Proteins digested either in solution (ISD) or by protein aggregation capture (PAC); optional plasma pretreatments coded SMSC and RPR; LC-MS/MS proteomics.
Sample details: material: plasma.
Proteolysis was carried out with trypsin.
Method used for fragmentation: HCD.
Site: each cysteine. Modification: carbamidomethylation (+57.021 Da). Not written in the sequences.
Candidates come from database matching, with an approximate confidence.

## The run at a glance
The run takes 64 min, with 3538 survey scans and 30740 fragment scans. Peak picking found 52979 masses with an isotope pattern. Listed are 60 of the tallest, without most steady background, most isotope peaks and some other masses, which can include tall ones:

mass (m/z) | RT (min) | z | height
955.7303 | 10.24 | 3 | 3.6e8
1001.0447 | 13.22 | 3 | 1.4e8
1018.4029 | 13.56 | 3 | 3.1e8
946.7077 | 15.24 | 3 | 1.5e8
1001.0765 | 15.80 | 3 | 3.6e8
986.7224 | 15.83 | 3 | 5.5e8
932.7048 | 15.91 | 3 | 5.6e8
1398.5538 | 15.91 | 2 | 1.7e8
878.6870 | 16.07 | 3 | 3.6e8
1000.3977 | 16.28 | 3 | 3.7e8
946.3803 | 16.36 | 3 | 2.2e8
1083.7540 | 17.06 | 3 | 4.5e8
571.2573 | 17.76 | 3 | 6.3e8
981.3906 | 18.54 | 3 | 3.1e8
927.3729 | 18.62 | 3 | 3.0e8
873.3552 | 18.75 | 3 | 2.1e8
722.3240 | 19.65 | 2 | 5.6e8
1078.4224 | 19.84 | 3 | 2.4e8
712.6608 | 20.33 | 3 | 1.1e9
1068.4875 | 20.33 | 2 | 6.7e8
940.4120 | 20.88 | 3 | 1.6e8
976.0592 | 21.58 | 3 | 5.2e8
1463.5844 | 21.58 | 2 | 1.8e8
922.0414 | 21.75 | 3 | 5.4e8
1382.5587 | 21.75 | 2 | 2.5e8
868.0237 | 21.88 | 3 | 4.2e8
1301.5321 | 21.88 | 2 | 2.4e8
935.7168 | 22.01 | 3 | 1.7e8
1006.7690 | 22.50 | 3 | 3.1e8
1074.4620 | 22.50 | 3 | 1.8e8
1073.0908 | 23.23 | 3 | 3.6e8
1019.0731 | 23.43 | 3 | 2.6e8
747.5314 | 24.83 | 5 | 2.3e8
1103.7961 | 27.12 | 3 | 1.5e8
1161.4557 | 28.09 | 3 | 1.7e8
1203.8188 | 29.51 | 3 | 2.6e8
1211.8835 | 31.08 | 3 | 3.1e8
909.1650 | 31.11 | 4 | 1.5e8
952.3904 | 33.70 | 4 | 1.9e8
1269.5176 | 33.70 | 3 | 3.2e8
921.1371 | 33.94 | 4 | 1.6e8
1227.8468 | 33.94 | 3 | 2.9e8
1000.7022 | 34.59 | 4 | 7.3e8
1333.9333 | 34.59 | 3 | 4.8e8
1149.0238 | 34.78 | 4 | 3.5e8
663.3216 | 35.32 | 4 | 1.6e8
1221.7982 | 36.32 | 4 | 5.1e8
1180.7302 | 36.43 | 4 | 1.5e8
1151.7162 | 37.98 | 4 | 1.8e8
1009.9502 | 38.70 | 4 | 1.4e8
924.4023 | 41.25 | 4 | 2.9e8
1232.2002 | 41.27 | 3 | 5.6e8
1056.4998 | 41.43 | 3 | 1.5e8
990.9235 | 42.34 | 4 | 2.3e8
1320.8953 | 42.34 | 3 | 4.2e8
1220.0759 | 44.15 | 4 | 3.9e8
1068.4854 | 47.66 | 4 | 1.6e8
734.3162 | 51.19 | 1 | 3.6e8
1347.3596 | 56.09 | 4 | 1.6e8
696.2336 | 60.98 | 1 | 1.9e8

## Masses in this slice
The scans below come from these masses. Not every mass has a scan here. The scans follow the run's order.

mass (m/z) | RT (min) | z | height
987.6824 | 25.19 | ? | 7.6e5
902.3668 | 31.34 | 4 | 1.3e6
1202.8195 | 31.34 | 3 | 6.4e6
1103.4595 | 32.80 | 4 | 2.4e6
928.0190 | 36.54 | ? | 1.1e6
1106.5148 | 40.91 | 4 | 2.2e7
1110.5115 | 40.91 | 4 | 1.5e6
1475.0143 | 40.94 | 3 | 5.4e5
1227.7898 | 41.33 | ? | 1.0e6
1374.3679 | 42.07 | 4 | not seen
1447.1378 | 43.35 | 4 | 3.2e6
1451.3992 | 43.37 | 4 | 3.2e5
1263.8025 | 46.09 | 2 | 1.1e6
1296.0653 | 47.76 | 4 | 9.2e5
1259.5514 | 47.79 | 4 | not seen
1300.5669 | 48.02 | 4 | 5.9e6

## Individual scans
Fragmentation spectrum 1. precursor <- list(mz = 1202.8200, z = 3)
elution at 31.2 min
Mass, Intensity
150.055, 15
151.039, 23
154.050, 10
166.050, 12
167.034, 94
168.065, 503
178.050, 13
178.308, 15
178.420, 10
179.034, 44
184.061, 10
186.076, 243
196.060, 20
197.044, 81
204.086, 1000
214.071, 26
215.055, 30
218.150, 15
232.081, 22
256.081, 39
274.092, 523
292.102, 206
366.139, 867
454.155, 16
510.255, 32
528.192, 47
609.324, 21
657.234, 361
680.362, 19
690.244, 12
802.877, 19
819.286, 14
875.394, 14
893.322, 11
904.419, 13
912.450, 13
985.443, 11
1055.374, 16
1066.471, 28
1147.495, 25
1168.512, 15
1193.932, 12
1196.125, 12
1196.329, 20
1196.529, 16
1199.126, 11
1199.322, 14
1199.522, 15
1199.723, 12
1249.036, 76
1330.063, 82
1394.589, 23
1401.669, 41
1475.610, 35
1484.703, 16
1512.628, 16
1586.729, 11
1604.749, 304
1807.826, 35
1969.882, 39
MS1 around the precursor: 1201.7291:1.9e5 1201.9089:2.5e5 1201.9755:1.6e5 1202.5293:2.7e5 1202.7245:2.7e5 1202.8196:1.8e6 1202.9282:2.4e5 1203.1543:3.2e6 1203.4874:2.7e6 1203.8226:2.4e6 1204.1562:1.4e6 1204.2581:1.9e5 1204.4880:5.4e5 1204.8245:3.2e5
Candidate sequences:
1) FLN(+2204.77)DTMAVYEAK - good
Assigned peaks: y2 = 218.150, y4 = 510.255, y5 = 609.324, y6 = 680.362, y8 = 912.450, b8-17 = 875.394, ox HexNAc-2H2O = 168.065, ox HexNAc-H2O = 186.076, ox HexNAc = 204.086, ox NeuAc-H2O = 274.092, ox NeuAc = 292.102, ox HexHexNAc = 366.139, ox Hex2HexNAc = 528.192, ox HexHexNAcNeuAc = 657.234, Y1^2+ = 802.877, Y2^2+ = 904.419, Y3^2+ = 985.443, Y4^2+ = 1066.471, Y5^2+ = 1147.495, Y0 = 1401.669, Y1 = 1604.749, Y2 = 1807.826, Y3 = 1969.882

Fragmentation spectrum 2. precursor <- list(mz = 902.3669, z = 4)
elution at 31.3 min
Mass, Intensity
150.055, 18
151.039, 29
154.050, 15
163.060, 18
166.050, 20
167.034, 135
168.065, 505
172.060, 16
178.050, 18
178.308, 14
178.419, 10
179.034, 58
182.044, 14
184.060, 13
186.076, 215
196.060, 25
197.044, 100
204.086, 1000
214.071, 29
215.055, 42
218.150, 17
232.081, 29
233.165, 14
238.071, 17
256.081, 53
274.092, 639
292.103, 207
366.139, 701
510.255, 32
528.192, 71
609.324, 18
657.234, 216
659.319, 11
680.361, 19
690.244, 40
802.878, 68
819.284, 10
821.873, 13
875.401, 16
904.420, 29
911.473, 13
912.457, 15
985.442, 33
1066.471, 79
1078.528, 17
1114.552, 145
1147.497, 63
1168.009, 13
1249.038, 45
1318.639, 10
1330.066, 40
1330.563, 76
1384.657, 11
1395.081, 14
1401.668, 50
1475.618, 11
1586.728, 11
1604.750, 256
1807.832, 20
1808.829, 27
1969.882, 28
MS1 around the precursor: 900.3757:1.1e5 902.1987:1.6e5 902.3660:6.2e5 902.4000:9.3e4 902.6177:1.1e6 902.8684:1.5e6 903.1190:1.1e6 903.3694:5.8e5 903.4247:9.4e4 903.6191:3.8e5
Candidate sequences:
1) FLN(+2204.77)DTMAVYEAK - good
Assigned peaks: y2 = 218.150, y4 = 510.255, y5 = 609.324, y6 = 680.361, y8 = 912.457, b8-17 = 875.401, a2 = 233.165, ox HexNAc-2H2O = 168.065, ox HexNAc-H2O = 186.076, ox HexNAc = 204.086, ox NeuAc-H2O = 274.092, ox NeuAc = 292.103, ox HexHexNAc = 366.139, ox Hex2HexNAc = 528.192, ox HexHexNAcNeuAc = 657.234, Y1^2+ = 802.878, Y2^2+ = 904.420, Y3^2+ = 985.442, Y4^2+ = 1066.471, Y5^2+ = 1147.497, Y0 = 1401.668, Y1 = 1604.750, Y2 = 1807.832, Y3 = 1969.882, Y2 iso1 = 1808.829

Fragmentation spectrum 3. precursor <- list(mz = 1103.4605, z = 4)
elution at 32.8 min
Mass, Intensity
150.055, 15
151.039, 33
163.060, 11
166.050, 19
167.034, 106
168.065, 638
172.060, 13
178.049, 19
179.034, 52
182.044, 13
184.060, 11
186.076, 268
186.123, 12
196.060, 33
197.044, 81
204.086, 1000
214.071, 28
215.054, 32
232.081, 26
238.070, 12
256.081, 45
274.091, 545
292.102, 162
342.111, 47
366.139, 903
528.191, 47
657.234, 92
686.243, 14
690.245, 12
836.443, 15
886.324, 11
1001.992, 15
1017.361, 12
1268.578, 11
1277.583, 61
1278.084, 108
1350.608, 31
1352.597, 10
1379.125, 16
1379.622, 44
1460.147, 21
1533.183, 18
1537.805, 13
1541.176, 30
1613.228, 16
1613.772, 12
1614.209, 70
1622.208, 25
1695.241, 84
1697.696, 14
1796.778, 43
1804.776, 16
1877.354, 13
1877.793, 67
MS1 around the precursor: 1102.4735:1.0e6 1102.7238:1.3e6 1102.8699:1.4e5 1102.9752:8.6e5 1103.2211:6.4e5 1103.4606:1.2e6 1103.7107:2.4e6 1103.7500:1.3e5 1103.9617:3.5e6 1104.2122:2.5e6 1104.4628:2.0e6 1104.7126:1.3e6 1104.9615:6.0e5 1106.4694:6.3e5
Candidate sequences: none found

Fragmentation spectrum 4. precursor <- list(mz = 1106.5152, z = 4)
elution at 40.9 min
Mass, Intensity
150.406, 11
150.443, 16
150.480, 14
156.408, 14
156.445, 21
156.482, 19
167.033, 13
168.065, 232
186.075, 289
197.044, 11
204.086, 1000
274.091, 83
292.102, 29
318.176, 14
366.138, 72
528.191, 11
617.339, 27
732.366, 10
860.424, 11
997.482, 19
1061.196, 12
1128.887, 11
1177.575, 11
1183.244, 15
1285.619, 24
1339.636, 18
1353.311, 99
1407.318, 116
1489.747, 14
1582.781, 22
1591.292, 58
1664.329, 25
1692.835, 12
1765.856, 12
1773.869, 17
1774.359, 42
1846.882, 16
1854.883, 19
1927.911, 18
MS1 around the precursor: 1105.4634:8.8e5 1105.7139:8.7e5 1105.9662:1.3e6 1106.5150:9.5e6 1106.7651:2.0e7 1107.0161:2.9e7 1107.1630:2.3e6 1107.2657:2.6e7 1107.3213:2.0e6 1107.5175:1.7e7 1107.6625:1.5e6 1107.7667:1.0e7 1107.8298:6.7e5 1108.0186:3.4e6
Candidate sequences:
1) EEQYNSTYRVVSVLTVLHQDWLNGK with an N-glycan of about 1445 Da, composition not settled - good
Assigned peaks: y3 = 318.176, y5 = 617.339, y6 = 732.366, y7 = 860.424, y8 = 997.482, ox HexNAc-2H2O = 168.065, ox HexNAc-H2O = 186.075, ox HexNAc = 204.086, ox HexHexNAc = 366.138, ox Hex2HexNAc = 528.191, Y1^3+ = 1061.196, Y2^3+ = 1128.887, Y2+Fuc^3+ = 1177.575, Y0^2+ = 1489.747, Y1^2+ = 1591.292, Y1+Fuc^2+ = 1664.329, Y2^2+ = 1692.835, Y2+Fuc^2+ = 1765.856, Y3^2+ = 1773.869, Y4^2+ = 1854.883, Y3^2+ iso1 = 1774.359

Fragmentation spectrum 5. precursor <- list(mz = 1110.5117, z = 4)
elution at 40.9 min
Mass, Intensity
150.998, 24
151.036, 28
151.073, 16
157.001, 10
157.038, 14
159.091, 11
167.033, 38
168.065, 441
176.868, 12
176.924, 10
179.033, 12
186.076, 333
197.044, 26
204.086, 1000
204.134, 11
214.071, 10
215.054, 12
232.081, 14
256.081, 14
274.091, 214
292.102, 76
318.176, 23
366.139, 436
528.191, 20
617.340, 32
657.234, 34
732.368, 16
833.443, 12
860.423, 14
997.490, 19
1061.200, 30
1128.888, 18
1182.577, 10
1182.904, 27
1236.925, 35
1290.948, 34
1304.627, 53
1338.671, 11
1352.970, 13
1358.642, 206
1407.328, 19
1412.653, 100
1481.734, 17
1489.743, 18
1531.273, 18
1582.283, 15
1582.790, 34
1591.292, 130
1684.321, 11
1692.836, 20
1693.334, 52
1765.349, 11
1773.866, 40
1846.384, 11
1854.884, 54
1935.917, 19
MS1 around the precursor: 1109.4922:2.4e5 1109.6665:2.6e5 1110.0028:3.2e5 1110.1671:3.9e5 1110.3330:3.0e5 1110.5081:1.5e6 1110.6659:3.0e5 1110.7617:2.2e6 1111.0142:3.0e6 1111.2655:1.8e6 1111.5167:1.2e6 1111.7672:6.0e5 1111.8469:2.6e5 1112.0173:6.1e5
Candidate sequences:
1) EEQYNSTYRVVSVLTVLHQDWLNGK plus an N-glycan near 1461 Da; its composition is open - good
Assigned peaks: y2 = 204.134, y3 = 318.176, y5 = 617.340, y6 = 732.368, y7 = 860.423, y8 = 997.490, ox HexNAc-2H2O = 168.065, ox HexNAc-H2O = 186.076, ox HexNAc = 204.086, ox HexHexNAc = 366.139, ox Hex2HexNAc = 528.191, Y1^3+ = 1061.200, Y2^3+ = 1128.888, Y3^3+ = 1182.904, Y4^3+ = 1236.925, Y5^3+ = 1290.948, Y0^2+ = 1489.743, Y1^2+ = 1591.292, Y2^2+ = 1692.836, Y3^2+ = 1773.866, Y4^2+ = 1854.884, Y5^2+ = 1935.917, W immonium = 159.091, Y2^2+ iso1 = 1693.334

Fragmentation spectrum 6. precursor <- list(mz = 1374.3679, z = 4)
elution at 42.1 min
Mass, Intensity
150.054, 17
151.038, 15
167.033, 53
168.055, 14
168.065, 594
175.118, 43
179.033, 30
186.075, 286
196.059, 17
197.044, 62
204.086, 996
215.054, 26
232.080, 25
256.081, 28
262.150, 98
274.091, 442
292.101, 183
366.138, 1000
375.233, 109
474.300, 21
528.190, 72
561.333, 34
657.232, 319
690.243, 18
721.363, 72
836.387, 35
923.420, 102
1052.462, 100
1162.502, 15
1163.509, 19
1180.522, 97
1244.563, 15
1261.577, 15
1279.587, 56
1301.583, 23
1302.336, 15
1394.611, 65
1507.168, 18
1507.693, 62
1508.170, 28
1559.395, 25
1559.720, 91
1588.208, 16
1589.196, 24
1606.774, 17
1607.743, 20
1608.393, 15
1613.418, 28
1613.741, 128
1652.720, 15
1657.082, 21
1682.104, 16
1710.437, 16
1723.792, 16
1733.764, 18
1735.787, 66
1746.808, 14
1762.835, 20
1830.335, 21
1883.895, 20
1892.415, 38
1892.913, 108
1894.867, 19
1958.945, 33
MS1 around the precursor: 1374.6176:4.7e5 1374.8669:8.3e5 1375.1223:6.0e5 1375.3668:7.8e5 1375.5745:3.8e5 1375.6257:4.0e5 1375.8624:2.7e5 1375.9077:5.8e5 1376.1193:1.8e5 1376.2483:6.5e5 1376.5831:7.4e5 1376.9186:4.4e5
Candidate sequences: no peptide assigned

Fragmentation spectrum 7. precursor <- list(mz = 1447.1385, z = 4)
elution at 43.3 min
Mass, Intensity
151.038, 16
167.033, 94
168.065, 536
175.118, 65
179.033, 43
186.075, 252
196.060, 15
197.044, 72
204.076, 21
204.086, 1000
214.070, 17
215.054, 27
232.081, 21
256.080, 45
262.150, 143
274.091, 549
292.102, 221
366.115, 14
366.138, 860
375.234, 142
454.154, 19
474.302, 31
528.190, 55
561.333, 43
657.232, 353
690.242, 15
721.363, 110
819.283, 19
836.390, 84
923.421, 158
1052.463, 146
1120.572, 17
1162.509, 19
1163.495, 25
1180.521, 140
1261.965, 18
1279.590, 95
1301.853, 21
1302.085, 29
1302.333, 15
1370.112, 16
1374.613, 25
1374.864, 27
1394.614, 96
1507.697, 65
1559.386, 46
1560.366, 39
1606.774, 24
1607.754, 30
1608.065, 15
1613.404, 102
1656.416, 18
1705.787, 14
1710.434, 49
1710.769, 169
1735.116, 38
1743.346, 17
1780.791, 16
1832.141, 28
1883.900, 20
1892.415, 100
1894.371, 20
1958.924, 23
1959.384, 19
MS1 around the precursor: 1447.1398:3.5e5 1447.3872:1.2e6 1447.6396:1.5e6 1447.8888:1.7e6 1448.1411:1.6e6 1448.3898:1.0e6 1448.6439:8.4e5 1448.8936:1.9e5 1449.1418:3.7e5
Candidate sequences: no confident match

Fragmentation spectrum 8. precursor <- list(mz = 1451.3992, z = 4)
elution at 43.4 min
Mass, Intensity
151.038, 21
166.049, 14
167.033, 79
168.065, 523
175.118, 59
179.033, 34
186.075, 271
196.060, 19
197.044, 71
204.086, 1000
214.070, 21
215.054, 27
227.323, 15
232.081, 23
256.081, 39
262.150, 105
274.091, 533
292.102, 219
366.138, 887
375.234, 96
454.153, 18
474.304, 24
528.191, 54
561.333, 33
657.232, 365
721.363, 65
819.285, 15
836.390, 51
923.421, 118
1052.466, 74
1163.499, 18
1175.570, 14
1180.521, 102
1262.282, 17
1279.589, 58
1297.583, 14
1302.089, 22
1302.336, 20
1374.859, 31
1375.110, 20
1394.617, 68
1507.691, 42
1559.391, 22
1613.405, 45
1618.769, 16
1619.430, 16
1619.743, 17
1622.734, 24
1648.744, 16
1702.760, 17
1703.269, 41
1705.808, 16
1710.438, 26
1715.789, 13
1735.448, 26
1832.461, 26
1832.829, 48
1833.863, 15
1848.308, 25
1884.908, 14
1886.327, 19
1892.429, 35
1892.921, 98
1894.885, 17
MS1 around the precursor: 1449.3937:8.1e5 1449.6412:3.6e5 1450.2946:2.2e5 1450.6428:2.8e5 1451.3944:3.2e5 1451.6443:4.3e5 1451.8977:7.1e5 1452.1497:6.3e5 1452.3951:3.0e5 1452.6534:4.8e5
Candidate sequences: none found

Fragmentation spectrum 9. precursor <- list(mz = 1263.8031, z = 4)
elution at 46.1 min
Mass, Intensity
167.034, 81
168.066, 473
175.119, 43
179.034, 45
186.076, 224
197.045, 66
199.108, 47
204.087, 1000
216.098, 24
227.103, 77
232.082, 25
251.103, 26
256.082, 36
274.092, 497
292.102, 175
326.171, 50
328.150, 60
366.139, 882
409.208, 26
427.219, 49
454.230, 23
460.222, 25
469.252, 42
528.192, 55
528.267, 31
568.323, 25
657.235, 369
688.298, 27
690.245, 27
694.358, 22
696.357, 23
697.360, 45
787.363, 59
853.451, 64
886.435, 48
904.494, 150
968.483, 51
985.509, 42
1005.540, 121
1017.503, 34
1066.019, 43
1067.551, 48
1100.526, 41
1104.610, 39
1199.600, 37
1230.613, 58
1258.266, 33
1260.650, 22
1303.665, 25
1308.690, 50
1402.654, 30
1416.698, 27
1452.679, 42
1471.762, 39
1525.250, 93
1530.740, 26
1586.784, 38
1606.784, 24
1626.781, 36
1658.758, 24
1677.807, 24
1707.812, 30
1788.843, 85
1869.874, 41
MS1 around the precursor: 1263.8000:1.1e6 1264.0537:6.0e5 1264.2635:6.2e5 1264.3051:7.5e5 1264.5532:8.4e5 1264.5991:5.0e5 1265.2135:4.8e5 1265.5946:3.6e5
Candidate sequences:
1) AN(+2204.77)LSSQALQM(+15.99)SLDYGFVTPLTSMSIR selected as M+1 - good
Assigned peaks: y1 = 175.119, y6 = 694.358, y8 = 904.494, y9 = 1005.540, y10 = 1104.610, y12 = 1308.690, y13 = 1471.762, y14 = 1586.784, ox HexNAc-2H2O = 168.066, ox HexNAc-H2O = 186.076, ox HexNAc = 204.087, ox NeuAc-H2O = 274.092, ox NeuAc = 292.102, ox HexHexNAc = 366.139, ox Hex2HexNAc = 528.192, ox HexHexNAcNeuAc = 657.235, Y1^2+ = 1525.250, Y2^2+ = 1626.781, Y3^2+ = 1707.812, Y4^2+ = 1788.843, Y5^2+ = 1869.874, internal-TP = 199.108, internal-SQ = 216.098, internal-ALQM(+15.99) = 460.222

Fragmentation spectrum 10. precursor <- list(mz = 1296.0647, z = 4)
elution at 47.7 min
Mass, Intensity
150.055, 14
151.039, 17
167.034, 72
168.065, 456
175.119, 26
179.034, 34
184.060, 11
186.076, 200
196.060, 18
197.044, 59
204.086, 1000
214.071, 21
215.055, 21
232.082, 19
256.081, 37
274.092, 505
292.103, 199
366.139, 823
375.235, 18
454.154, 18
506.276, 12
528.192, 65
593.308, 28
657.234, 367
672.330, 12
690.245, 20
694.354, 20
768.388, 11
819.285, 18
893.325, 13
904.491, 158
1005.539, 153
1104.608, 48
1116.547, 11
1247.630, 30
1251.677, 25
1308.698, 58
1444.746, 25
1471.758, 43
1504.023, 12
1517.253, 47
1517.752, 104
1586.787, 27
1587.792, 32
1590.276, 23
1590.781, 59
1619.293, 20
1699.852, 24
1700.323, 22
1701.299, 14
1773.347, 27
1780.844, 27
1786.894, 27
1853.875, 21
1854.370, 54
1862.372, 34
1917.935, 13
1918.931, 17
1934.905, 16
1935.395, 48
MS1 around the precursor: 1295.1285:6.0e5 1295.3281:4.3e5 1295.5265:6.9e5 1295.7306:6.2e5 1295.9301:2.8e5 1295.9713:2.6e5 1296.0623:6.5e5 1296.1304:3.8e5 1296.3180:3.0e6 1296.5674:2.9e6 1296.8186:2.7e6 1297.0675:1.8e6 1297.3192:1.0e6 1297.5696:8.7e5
Candidate sequences:
1) AN(+2350.83)LSSQALQMSLDYGFVTPLTSMSIR - good
Assigned peaks: y1 = 175.119, y3 = 375.235, y4 = 506.276, y5 = 593.308, y6 = 694.354, y8 = 904.491, y9 = 1005.539, y10 = 1104.608, y11 = 1251.677, y12 = 1308.698, y13 = 1471.758, y14 = 1586.787, y16 = 1786.894, y17 = 1917.935, b7 = 672.330, b8-17 = 768.388, ox HexNAc-2H2O = 168.065, ox HexNAc-H2O = 186.076, ox HexNAc = 204.086, ox NeuAc-H2O = 274.092, ox NeuAc = 292.103, ox HexHexNAc = 366.139, ox Hex2HexNAc = 528.192, ox HexHexNAcNeuAc = 657.234, Y1^2+ = 1517.253, Y1+Fuc^2+ = 1590.276, Y4^2+ = 1780.844, Y1^2+ iso1 = 1517.752, y14 iso1 = 1587.792, Y1+Fuc^2+ iso1 = 1590.781, y17 iso1 = 1918.931

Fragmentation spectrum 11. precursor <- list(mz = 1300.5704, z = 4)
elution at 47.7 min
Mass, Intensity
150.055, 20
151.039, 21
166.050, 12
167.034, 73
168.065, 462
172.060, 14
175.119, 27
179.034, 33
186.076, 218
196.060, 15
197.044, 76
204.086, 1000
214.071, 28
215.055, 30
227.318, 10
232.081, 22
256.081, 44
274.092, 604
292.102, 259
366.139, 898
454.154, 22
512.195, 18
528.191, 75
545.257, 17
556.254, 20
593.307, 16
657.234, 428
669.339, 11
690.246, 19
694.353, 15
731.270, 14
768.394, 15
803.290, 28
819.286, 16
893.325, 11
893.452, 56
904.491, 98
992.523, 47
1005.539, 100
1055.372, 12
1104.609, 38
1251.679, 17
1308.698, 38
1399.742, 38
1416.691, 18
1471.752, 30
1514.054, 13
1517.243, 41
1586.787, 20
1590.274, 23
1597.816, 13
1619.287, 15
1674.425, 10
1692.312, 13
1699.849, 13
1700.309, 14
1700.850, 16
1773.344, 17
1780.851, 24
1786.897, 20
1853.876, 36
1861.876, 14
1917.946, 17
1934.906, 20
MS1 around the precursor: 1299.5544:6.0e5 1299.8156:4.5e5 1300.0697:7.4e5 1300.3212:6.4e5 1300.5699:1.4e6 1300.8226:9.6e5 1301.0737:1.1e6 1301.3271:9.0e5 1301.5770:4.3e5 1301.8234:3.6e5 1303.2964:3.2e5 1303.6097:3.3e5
Candidate sequences:
1) ANLSSQALQMSLDYGFVTPLTSMSIR plus an N-glycan near 2368 Da; its composition is open, taking the precursor as the M+1 isotope peak - good
Assigned peaks: y1 = 175.119, y5 = 593.307, y6 = 694.353, y8 = 904.491, y9 = 1005.539, y10 = 1104.609, y11 = 1251.679, y12 = 1308.698, y13 = 1471.752, y14 = 1586.787, y16 = 1786.897, y17 = 1917.946, b8-17 = 768.394, ox HexNAc-2H2O = 168.065, ox HexNAc-H2O = 186.076, ox HexNAc = 204.086, ox NeuAc-H2O = 274.092, ox NeuAc = 292.102, ox HexHexNAc = 366.139, ox HexHexNAcFuc = 512.195, ox Hex2HexNAc = 528.191, ox HexHexNAcNeuAc = 657.234, Y1^2+ = 1517.243, Y1+Fuc^2+ = 1590.274, Y4^2+ = 1780.851, Y5^2+ = 1861.876

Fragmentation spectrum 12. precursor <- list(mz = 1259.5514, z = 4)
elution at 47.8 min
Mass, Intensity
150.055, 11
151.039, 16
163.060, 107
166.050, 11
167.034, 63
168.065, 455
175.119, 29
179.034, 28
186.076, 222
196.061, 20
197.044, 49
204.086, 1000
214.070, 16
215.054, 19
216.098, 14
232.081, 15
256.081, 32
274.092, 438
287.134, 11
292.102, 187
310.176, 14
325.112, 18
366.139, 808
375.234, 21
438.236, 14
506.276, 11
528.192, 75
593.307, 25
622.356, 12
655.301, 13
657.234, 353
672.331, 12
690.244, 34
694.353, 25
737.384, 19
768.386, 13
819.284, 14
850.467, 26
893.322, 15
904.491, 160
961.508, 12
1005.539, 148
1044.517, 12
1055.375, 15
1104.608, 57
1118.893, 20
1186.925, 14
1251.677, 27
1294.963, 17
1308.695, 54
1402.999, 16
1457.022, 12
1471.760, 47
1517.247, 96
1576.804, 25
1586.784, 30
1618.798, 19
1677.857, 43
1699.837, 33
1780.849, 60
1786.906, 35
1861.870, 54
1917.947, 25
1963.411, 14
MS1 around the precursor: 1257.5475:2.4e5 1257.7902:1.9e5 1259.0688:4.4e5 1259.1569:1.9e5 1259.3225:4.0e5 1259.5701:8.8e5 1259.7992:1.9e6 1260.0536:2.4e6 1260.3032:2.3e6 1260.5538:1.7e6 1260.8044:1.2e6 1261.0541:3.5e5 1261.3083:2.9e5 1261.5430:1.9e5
Candidate sequences:
1) AN(+2204.77)LSSQALQMSLDYGFVTPLTSMSIR - good
Assigned peaks: y1 = 175.119, y3 = 375.234, y4 = 506.276, y5 = 593.307, y6 = 694.353, y8 = 904.491, y9 = 1005.539, y10 = 1104.608, y11 = 1251.677, y12 = 1308.695, y13 = 1471.760, y14 = 1586.784, y16 = 1786.906, y17 = 1917.947, b7 = 672.331, b10 = 1044.517, b7-17 = 655.301, b8-17 = 768.386, ox HexNAc-2H2O = 168.065, ox HexNAc-H2O = 186.076, ox HexNAc = 204.086, ox NeuAc-H2O = 274.092, ox NeuAc = 292.102, ox HexHexNAc = 366.139, ox Hex2HexNAc = 528.192, ox HexHexNAcNeuAc = 657.234, Y1^2+ = 1517.247, Y2^2+ = 1618.798, Y4^2+ = 1780.849, Y5^2+ = 1861.870, internal-SQ = 216.098, internal-SQA = 287.134

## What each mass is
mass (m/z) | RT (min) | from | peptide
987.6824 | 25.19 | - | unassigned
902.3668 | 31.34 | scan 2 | FLN(+2204.77)DTMAVYEAK
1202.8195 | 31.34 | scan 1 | FLN(+2204.77)DTMAVYEAK
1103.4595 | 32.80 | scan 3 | unassigned
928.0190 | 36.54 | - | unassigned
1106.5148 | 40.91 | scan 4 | EEQYNSTYRVVSVLTVLHQDWLNGK carrying about 1445 Da of N-glycan of unsettled composition
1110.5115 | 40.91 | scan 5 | EEQYNSTYRVVSVLTVLHQDWLNGK, glycosylated (about 1461 Da of glycan, composition uncertain)
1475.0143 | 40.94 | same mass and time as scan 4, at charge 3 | EEQYNSTYRVVSVLTVLHQDWLNGK, glycosylated (about 1445 Da of glycan, composition uncertain)
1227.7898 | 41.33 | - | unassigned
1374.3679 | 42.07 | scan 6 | unassigned
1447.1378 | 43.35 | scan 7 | unassigned
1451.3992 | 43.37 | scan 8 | unassigned
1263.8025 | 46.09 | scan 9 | AN(+2204.77)LSSQALQM(+15.99)SLDYGFVTPLTSMSIR selected as M+1
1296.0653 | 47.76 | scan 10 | AN(+2350.83)LSSQALQMSLDYGFVTPLTSMSIR
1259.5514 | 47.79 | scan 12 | AN(+2204.77)LSSQALQMSLDYGFVTPLTSMSIR
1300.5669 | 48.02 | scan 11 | ANLSSQALQMSLDYGFVTPLTSMSIR with an N-glycan of about 2368 Da, composition not settled, taking the precursor as the M+1 isotope peak